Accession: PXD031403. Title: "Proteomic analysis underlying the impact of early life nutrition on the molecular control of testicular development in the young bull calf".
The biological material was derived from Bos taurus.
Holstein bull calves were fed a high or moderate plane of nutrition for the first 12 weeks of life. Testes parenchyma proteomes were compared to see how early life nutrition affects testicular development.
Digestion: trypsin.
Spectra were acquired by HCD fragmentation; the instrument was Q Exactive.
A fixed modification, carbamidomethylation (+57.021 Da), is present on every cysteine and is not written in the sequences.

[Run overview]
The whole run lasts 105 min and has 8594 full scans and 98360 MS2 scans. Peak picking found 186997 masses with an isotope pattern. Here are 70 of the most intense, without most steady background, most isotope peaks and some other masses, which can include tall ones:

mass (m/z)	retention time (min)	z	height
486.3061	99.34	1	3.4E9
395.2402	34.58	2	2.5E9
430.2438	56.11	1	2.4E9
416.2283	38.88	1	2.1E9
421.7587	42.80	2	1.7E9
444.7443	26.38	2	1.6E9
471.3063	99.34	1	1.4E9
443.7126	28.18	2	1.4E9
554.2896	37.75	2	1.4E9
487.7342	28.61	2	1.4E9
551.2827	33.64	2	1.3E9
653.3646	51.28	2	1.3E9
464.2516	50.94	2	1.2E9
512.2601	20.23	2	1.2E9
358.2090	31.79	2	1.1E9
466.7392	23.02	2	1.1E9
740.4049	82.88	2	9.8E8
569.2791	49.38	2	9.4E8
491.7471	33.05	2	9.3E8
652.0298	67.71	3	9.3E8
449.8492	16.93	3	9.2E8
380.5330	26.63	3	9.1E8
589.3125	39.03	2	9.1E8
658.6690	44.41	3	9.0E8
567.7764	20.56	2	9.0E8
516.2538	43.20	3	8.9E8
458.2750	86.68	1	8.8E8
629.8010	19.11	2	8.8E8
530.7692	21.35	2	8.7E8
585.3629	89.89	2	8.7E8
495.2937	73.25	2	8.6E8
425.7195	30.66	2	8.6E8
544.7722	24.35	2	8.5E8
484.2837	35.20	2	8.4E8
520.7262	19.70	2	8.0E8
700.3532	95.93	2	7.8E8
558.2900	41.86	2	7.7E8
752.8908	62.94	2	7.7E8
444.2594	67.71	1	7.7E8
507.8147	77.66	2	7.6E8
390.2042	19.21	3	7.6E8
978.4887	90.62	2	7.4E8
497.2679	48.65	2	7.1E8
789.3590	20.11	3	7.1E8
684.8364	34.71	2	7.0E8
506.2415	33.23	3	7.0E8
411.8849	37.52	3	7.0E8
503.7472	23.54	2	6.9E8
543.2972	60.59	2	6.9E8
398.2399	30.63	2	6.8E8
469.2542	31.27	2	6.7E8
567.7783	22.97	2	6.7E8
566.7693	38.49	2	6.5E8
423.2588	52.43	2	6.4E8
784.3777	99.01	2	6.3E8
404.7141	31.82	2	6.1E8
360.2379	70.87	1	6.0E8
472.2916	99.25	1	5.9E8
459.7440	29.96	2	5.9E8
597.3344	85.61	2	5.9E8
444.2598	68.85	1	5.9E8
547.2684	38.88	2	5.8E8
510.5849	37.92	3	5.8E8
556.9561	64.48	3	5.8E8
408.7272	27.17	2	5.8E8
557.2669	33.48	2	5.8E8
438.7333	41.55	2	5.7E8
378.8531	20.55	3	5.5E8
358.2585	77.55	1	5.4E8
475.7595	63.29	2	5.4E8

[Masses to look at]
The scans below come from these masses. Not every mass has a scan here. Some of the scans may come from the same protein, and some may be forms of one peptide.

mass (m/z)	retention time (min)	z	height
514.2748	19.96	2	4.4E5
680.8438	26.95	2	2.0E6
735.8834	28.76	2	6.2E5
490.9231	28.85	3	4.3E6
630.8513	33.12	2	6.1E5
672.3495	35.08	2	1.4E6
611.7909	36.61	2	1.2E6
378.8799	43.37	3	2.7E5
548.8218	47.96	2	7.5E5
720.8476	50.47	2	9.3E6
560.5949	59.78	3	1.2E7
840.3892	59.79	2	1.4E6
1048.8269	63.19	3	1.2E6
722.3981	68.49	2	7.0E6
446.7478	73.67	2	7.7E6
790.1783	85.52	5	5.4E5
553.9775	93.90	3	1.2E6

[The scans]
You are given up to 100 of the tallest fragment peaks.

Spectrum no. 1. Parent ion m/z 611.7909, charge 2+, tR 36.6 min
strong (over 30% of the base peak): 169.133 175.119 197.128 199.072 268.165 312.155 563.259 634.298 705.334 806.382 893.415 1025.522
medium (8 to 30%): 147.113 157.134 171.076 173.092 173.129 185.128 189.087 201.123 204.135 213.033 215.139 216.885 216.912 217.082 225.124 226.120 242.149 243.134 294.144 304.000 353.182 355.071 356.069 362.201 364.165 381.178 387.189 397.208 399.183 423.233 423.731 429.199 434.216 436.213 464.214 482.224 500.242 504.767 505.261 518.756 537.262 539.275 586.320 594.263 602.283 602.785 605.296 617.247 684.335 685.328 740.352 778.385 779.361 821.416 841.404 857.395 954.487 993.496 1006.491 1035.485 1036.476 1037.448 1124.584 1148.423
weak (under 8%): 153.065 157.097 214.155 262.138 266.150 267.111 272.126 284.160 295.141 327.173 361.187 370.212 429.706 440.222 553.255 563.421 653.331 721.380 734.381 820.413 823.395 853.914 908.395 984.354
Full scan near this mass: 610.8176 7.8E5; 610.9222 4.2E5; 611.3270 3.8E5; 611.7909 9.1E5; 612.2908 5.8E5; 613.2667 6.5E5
Interpretation: ESLSTAAECVR
Confidence: 0.99
Protein: Exocyst complex component 8 (EXOC8, A4IF89)
Fragment matches: 175.12 -> y1; 189.09 -> a2; 199.07 -> b2-H2O; 217.08 -> b2; 272.13 -> AAE internal; 312.16 -> b3-H2O; 399.18 -> b4-H2O; 434.22 -> y3; 563.26 -> y4; 602.79 -> precursor-H2O²⁺; 634.30 -> y5; 705.33 -> y6; 806.38 -> y7; 893.42 -> y8; 1006.49 -> y9
Looks chimeric with: KYGDDSDDSYFTSSSR (3+, m/z 610.59): 436.21 -> y4; 464.21 -> b4; 537.26 -> y5; 684.34 -> y6

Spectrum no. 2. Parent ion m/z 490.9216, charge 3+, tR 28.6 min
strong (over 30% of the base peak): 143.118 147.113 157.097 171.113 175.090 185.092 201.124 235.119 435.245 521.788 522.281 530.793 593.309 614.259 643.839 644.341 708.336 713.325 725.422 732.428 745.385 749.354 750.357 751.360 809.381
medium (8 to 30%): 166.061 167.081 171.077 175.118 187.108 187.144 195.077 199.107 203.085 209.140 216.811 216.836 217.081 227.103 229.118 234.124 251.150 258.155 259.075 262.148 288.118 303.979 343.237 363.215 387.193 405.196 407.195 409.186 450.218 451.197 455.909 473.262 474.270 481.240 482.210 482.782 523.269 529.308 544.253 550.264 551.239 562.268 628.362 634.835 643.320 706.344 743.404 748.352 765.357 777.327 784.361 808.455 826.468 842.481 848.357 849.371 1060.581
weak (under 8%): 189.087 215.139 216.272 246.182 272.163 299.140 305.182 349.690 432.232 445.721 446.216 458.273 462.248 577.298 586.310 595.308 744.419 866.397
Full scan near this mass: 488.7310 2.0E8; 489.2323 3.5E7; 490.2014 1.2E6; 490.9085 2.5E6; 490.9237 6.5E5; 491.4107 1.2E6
Interpretation: SPPEPHTPPSTPVK
Confidence: 0.90
Protein: Alpha-adducin (ADD1, A0A3Q1N7L7)
Fragment matches: 147.11 -> y1; 157.10 -> a2; 167.08 -> b2-H2O; 185.09 -> b2; 246.18 -> y2; 343.24 -> y3; 363.22 -> y7²⁺; 473.26 -> y9-H2O²⁺; 521.79 -> y10-H2O²⁺; 522.28 -> y10-NH3²⁺; 530.79 -> y10²⁺; 586.31 -> y11-H2O²⁺; 595.31 -> y11²⁺; 628.36 -> y6; 634.84 -> y12-H2O²⁺; 643.84 -> y12²⁺; 644.34 -> y12²⁺ 13C; 725.42 -> y7; 808.46 -> y8-H2O; 826.47 -> y8; 1060.58 -> y10
Looks chimeric with: MAYYEM(ox)R (2+, m/z 490.20): 175.12 -> y1; 203.09 -> b2; 451.20 -> y3; 614.26 -> y4; 777.33 -> y5; 848.36 -> y6

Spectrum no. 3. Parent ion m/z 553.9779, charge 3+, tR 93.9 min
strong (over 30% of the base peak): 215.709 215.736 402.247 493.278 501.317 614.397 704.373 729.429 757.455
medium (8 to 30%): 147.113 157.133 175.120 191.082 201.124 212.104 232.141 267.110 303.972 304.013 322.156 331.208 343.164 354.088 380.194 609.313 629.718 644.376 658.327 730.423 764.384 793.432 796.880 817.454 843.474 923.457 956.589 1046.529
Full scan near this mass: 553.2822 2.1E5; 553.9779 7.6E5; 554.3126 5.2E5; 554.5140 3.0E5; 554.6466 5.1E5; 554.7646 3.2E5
Interpretation: HELLPNLNDLVAVGR
Confidence: 0.99
Protein: Paraoxonase (PON1, Q2KIW1)
Fragment matches: 175.12 -> y1; 212.10 -> PN internal; 232.14 -> y2; 267.11 -> b2; 331.21 -> y3; 343.16 -> LND internal; 380.19 -> b3; 402.25 -> y4; 493.28 -> b4; 501.32 -> y5; 614.40 -> y6; 704.37 -> b6; 729.43 -> y7; 817.45 -> b7; 843.47 -> y8; 1046.53 -> b9

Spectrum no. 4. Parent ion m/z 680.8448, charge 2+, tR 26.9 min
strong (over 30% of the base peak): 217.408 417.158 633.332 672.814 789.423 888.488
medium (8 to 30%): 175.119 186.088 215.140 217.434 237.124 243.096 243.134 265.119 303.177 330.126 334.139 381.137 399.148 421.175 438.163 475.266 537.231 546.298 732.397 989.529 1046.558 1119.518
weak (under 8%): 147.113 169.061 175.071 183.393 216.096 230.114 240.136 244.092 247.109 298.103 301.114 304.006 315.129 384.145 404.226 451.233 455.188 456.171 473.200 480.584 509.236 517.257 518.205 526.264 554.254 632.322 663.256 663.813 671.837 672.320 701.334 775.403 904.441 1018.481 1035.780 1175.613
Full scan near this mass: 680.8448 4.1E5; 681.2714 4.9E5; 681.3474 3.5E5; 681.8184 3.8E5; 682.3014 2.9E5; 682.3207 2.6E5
Interpretation: ANEGTVGVSAATQR
Confidence: 0.99
Protein: Alkaline phosphatase, tissue-nonspecific isozyme (ALPL, P09487)
Fragment matches: 169.06 -> b2-NH3; 175.12 -> y1; 186.09 -> b2; 216.10 -> NE-CO internal; 230.11 -> TQ internal; 244.09 -> NE internal; 298.10 -> b3-NH3; 301.11 -> NEG internal; 303.18 -> y2; 315.13 -> b3; 404.23 -> y3; 455.19 -> b5-H2O; 456.17 -> b5-NH3; 473.20 -> b5; 475.27 -> y4; 546.30 -> y5; 554.25 -> b6-H2O; 633.33 -> y6; 671.84 -> precursor-H2O²⁺; 672.32 -> precursor-NH3²⁺; 732.40 -> y7; 789.42 -> y8; 888.49 -> y9; 989.53 -> y10; 1046.56 -> y11; 1175.61 -> y12

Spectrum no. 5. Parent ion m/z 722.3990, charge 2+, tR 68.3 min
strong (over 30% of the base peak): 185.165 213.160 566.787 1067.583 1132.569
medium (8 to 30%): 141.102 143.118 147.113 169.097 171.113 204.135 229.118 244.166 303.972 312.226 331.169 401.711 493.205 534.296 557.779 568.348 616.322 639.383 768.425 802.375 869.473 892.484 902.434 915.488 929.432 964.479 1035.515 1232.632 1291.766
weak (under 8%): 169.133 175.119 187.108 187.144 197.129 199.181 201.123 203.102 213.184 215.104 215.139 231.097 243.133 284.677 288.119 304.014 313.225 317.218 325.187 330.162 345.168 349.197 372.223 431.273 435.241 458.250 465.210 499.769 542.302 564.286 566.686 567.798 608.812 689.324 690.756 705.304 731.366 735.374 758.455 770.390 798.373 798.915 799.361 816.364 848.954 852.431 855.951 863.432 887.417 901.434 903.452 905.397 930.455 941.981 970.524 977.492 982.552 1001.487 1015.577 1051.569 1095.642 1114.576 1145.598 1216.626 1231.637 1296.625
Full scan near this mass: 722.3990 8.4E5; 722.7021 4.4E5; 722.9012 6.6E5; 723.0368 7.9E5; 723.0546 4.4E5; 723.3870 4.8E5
Interpretation: LVVPATQ(deam)CGSLIGK
Confidence: 0.55
Protein: Poly(rC)-binding protein 1 (PCBP1, Q5E9A3), if the peptide is right
Fragment matches: 141.10 -> PA-CO internal; 143.12 -> IG-CO internal; 147.11 -> y1; 169.10 -> PA internal; 169.13 -> VP-CO internal; 171.11 -> IG internal; 185.17 -> a2; 187.11 -> y2-NH3; 197.13 -> VP internal; 201.12 -> SL internal; 203.10 -> TQ(deam)-CO internal; 204.14 -> y2; 213.16 -> b2; 231.10 -> TQ(deam) internal; 312.23 -> b3; 317.22 -> y3; 557.78 -> y11-H2O²⁺; 566.79 -> y11²⁺; 616.32 -> y12²⁺; 852.43 -> b8-H2O; 863.43 -> y8; 964.48 -> y9; 1035.52 -> y10; 1132.57 -> y11; 1231.64 -> y12; 1232.63 -> y12 13C

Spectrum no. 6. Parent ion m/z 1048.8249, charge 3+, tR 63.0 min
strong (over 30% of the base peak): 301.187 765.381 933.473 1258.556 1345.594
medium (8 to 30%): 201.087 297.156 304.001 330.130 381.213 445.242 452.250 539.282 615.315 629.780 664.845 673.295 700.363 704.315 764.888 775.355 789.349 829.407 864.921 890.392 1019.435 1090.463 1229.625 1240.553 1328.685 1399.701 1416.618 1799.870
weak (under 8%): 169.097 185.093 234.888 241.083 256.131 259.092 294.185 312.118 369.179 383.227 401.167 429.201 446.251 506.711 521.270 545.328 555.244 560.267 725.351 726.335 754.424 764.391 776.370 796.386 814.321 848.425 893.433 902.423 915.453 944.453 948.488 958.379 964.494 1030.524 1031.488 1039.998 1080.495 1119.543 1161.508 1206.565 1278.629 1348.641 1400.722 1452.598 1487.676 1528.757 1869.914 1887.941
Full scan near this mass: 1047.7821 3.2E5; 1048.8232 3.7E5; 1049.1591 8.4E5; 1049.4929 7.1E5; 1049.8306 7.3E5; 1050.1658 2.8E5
Interpretation: SPPVASPEPAPAQVAEEAASPAAEDAGSDGSPGK
Confidence: 0.90
Alternative assignments: PSPVASPEPAPAQVAEEAASPAAEDAGSDGSPGK - 0.05
Protein: Alpha-adducin (ADD1, A0A3Q1N7L7)
Fragment matches for the first candidate: 169.10 -> PA internal; 185.09 -> b2; 201.09 -> AE internal; 241.08 -> EE-H2O internal; 256.13 -> ASP internal; 259.09 -> EE internal; 297.16 -> PAQ internal; 301.19 -> y3; 312.12 -> AEE-H2O internal; 330.13 -> AEE internal; 369.18 -> PAAE internal; 381.21 -> b4; 401.17 -> AEEA internal; 429.20 -> VAEE internal; 445.24 -> y5; 452.25 -> b5; 521.27 -> b6-H2O; 539.28 -> b6; 555.24 -> PAAEDA internal; 560.27 -> y6; 629.78 -> y14²⁺; 673.30 -> y15²⁺; 704.32 -> y8; 765.38 -> b8; 775.36 -> y9; 890.39 -> y10; 915.45 -> b10-H2O; 933.47 -> b10; 1019.44 -> y11; 1030.52 -> b11; 1090.46 -> y12; 1161.51 -> y13; 1229.63 -> b13; 1240.55 -> y14-H2O; 1258.56 -> y14; 1328.69 -> b14; 1345.59 -> y15; 1399.70 -> b15; 1416.62 -> y16; 1487.68 -> y17; 1528.76 -> b16; 1799.87 -> b19; 1869.91 -> b20-NH3

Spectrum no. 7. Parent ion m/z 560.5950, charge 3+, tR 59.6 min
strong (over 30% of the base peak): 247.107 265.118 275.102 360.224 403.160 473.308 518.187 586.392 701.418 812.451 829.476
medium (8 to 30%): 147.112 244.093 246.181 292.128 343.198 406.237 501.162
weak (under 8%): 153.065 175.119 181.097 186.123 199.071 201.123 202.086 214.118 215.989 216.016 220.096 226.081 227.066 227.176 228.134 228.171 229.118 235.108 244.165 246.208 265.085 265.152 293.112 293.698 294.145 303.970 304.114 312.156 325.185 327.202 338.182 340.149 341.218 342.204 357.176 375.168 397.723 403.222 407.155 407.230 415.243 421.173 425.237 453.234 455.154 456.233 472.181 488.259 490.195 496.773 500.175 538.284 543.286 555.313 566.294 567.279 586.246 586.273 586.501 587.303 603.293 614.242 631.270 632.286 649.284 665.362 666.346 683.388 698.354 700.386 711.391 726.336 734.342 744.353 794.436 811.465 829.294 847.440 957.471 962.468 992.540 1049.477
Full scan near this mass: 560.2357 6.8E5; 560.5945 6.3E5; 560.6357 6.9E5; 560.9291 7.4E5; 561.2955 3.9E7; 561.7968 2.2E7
Interpretation: VESTDVSDLMHQYR
Confidence: 0.90
Protein: Proteasome subunit beta type-8 (PSMB8, Q3T112)
Fragment matches: 175.12 -> y1; 201.12 -> a2; 229.12 -> b2; 338.18 -> y2; 586.27 -> y4-NH3; 603.29 -> y4; 632.29 -> y10²⁺; 726.34 -> y12²⁺; 734.34 -> y5; 847.44 -> y6; 962.47 -> y7; 1049.48 -> y8
Looks chimeric with: EYQDLLNVK (2+, m/z 561.30): 147.11 -> y1; 246.18 -> y2; 293.11 -> b2; 360.22 -> y3; 421.17 -> b3; 473.31 -> y4; 586.39 -> y5; 649.28 -> b5; 701.42 -> y6; 829.48 -> y7; 992.54 -> y8

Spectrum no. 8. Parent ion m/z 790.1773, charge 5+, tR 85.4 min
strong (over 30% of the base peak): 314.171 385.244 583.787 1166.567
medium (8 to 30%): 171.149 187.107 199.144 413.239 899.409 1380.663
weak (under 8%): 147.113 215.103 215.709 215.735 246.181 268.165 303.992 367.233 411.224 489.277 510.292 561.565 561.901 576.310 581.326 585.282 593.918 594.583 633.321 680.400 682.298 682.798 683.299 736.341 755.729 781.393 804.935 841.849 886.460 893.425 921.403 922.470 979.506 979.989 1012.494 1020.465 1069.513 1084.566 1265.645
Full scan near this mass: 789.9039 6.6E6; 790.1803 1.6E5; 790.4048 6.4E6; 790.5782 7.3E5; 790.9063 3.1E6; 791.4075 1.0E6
Interpretation: CSDAAGYPHATHDLEGPPLDAYSIQGQ(deam)HTISPLDLAK
Confidence: 0.25
Alternative assignments: CSDAAGYPHATHDLEGPPLDAYSIQ(deam)GQHTISPLDLAK - 0.25
Protein: Poly(rC)-binding protein 1 (PCBP1, Q5E9A3), if the peptide is right
Fragment matches for the first candidate: 147.11 -> y1; 561.57 -> b16³⁺; 561.90 -> b16³⁺ 13C; 593.92 -> b17³⁺; 755.73 -> y21³⁺; 804.94 -> y15²⁺; 841.85 -> b16²⁺; 886.46 -> y16²⁺; 979.51 -> y18²⁺; 1084.57 -> y20²⁺

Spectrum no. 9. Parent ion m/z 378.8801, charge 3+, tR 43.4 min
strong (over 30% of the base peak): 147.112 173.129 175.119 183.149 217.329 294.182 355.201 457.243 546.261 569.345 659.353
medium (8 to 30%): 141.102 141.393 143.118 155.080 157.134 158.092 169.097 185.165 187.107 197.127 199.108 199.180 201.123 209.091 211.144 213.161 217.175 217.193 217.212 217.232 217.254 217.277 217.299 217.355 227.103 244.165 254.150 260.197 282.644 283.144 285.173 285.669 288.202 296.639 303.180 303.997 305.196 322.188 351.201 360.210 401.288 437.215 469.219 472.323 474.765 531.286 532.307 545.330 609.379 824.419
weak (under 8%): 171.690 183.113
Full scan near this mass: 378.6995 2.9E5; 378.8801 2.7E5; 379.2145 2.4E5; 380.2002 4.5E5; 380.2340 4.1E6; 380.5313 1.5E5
Interpretation: APEEVHALLR
Confidence: 0.90
Protein: Dpy-19 like C-mannosyltransferase 3 (DPY19L3, A0A3Q1MUT2)
Fragment matches: 141.10 -> a2; 158.09 -> y1-NH3; 169.10 -> b2; 175.12 -> y1; 288.20 -> y2; 305.20 -> y5²⁺; 355.20 -> y9³⁺; 401.29 -> y3; 472.32 -> y4; 474.77 -> y8-H2O²⁺; 609.38 -> y5

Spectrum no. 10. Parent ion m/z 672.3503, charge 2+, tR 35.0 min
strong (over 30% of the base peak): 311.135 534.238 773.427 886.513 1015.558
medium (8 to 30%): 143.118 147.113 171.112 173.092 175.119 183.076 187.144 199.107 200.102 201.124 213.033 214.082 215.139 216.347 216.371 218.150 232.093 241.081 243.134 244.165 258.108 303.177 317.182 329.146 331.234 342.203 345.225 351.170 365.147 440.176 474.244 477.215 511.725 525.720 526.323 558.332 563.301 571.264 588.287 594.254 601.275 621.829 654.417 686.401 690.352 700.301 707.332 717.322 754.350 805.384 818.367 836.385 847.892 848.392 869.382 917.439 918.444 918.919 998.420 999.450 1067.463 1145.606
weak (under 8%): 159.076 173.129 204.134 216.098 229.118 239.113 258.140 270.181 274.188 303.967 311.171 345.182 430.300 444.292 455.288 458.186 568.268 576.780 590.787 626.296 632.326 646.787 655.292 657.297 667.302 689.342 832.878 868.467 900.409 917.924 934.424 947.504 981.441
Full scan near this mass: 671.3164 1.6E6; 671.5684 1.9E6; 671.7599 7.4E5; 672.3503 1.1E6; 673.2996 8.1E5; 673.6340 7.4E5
Interpretation: EAQELSQNVAVR
Confidence: 0.99
Protein: Nucleolar RNA helicase 2 (DDX21, A4FV23)
Fragment matches: 173.09 -> a2; 175.12 -> y1; 183.08 -> b2-H2O; 274.19 -> y2; 311.14 -> b3-H2O; 329.15 -> b3; 345.23 -> y3; 440.18 -> b4-H2O; 444.29 -> y4; 458.19 -> b4; 558.33 -> y5; 563.30 -> y10-H2O²⁺; 571.26 -> b5; 686.40 -> y6; 773.43 -> y7; 886.51 -> y8; 900.41 -> b8; 1015.56 -> y9
Looks chimeric with: AVVVHAGEDDMGRGGNQASLENGNAGR (4+, m/z 671.07): 171.11 -> b2; 270.18 -> b3; 303.18 -> y3; 474.24 -> y5; 588.29 -> y6; 917.44 -> y9

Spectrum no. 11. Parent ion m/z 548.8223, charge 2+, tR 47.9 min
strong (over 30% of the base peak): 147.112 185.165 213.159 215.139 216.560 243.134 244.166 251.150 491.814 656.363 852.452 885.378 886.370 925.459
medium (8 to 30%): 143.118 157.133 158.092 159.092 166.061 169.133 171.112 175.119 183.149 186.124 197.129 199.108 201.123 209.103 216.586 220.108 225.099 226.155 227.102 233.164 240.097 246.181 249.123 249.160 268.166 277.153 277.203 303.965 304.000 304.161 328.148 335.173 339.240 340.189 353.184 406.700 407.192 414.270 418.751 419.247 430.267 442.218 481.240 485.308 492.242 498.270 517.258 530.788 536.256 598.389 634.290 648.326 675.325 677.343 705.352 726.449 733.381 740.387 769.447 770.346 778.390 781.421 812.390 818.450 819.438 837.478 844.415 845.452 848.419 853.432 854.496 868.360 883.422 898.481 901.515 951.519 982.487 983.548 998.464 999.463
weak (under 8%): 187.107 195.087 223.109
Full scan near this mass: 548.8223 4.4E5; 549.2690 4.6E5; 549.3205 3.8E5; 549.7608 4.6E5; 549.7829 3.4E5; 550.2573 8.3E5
Interpretation: LEQQLAGIPK
Confidence: 0.99
Protein: ATP binding cassette subfamily D member 1 (ABCD1, Q2KJ57)
Fragment matches: 147.11 -> y1; 215.14 -> a2; 226.16 -> y2-H2O; 243.13 -> b2; 244.17 -> y2; 268.17 -> GIP internal; 339.24 -> y3-H2O; 353.18 -> b3-H2O; 414.27 -> y4; 419.25 -> y8-NH3²⁺; 481.24 -> b4-H2O; 485.31 -> y5; 598.39 -> y6; 726.45 -> y7; 740.39 -> b7; 837.48 -> y8-NH3; 854.50 -> y8; 983.55 -> y9
Looks chimeric with: VLDSFSNGMK (2+, m/z 549.27): 213.16 -> b2; 335.17 -> y3; 770.35 -> y7; 885.38 -> y8; 998.46 -> y9

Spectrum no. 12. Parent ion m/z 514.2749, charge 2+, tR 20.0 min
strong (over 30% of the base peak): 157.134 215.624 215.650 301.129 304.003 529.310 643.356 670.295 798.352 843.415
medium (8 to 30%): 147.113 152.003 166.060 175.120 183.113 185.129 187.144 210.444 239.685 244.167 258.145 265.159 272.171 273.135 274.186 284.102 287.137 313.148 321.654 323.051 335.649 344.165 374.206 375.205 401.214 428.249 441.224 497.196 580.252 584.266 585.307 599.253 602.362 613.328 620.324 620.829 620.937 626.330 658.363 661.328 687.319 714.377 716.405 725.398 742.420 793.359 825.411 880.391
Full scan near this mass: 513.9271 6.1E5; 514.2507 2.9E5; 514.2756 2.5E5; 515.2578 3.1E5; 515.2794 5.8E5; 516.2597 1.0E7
Interpretation: AIETGQPSPK
Confidence: 0.99
Protein: Vinexin (SORBS3, A0A3Q1M0U3)
Fragment matches: 147.11 -> y1; 157.13 -> a2; 185.13 -> b2; 244.17 -> y2; 428.25 -> y4; 613.33 -> y6; 714.38 -> y7; 825.41 -> y8-H2O; 843.42 -> y8

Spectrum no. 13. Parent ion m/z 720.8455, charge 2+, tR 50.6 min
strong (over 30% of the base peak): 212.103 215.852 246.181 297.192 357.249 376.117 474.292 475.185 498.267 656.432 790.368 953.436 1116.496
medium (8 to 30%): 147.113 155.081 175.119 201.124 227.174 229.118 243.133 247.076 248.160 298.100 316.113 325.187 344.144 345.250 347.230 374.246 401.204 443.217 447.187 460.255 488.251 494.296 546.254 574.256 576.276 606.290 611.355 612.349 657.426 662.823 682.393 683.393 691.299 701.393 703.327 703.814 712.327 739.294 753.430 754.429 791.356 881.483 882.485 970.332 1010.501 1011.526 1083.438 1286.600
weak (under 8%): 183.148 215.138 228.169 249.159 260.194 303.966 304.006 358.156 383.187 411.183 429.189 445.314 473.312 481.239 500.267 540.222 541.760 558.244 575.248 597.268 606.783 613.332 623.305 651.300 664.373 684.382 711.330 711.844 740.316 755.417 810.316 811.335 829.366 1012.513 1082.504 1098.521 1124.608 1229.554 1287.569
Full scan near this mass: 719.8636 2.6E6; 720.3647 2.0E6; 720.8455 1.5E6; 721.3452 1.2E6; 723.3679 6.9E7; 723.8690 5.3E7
Interpretation: GPGLYYVDENGTR
Confidence: 0.90
Protein: Proteasome subunit beta type-8 (PSMB8, Q3T112)
Fragment matches: 155.08 -> b2; 175.12 -> y1; 212.10 -> b3; 297.19 -> a4; 325.19 -> b4; 344.14 -> VDE internal; 460.26 -> a5; 488.25 -> b5; 576.28 -> y5; 606.29 -> y10-H2O²⁺; 606.78 -> y10-NH3²⁺; 691.30 -> y6; 712.33 -> precursor-NH3²⁺; 790.37 -> y7; 953.44 -> y8; 1116.50 -> y9; 1286.60 -> y11

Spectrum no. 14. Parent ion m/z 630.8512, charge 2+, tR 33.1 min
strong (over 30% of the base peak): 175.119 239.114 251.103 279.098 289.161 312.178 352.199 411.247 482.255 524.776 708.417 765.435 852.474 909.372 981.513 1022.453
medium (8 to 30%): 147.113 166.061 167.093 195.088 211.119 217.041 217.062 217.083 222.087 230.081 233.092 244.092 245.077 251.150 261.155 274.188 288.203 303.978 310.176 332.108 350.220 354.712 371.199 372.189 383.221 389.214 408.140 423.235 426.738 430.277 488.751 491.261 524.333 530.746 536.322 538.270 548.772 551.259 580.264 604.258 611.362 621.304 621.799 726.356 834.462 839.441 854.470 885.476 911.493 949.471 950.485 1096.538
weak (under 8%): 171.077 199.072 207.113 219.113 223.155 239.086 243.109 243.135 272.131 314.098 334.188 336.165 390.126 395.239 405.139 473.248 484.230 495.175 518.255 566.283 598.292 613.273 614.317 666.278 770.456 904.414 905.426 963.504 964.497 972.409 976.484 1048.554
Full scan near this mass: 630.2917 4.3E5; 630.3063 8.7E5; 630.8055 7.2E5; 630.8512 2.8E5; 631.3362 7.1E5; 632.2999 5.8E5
Interpretation: VLHGSTVASVYK
Confidence: 0.99
Protein: Paraoxonase (PON1, Q2KIW1)
Fragment matches: 147.11 -> y1; 289.16 -> b6-H2O²⁺; 310.18 -> y2; 350.22 -> b3; 383.22 -> b8²⁺; 426.74 -> b9²⁺; 524.78 -> y10²⁺; 765.44 -> b8; 834.46 -> b9-H2O; 852.47 -> b9; 854.47 -> y8; 911.49 -> y9; 1048.55 -> y10

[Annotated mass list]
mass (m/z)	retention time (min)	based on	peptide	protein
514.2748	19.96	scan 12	AIETGQPSPK	SORBS3
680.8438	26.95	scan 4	ANEGTVGVSAATQR	ALPL
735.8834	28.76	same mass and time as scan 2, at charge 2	SPPEPHTPPSTPVK	ADD1
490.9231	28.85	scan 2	SPPEPHTPPSTPVK	ADD1
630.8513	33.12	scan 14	VLHGSTVASVYK	PON1
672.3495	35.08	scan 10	EAQELSQNVAVR	DDX21
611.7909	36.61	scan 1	ESLSTAAECVR	EXOC8
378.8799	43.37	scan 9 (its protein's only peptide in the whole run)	APEEVHALLR	DPY19L3 (rests on one peptide)
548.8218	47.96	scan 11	LEQQLAGIPK	ABCD1
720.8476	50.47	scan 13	GPGLYYVDENGTR	PSMB8
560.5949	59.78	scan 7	VESTDVSDLMHQYR	PSMB8
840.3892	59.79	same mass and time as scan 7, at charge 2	VESTDVSDLMHQYR	PSMB8
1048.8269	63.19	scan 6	SPPVASPEPAPAQVAEEAASPAAEDAGSDGSPGK	ADD1
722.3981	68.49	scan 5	LVVPATQ(deam)CGSLIGK (uncertain)	PCBP1, if the peptide is right
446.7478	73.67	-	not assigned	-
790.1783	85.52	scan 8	CSDAAGYPHATHDLEGPPLDAYSIQGQ(deam)HTISPLDLAK (only a guess)	PCBP1, if the peptide is right
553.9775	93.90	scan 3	HELLPNLNDLVAVGR	PON1

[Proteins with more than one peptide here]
- Scans 2 and 6: 2 peptides of Alpha-adducin (ADD1, A0A3Q1N7L7). These scans cover residues 631-644 and 712-745 of its 769 residues.
- Scans 3 and 14: 2 peptides of Paraoxonase (PON1, Q2KIW1). These scans cover residues 161-175 and 327-338 of its 355 residues.
- Scans 7 and 13: 2 peptides of Proteasome subunit beta type-8 (PSMB8, Q3T112). These scans cover residues 180-192 and 259-272 of its 276 residues.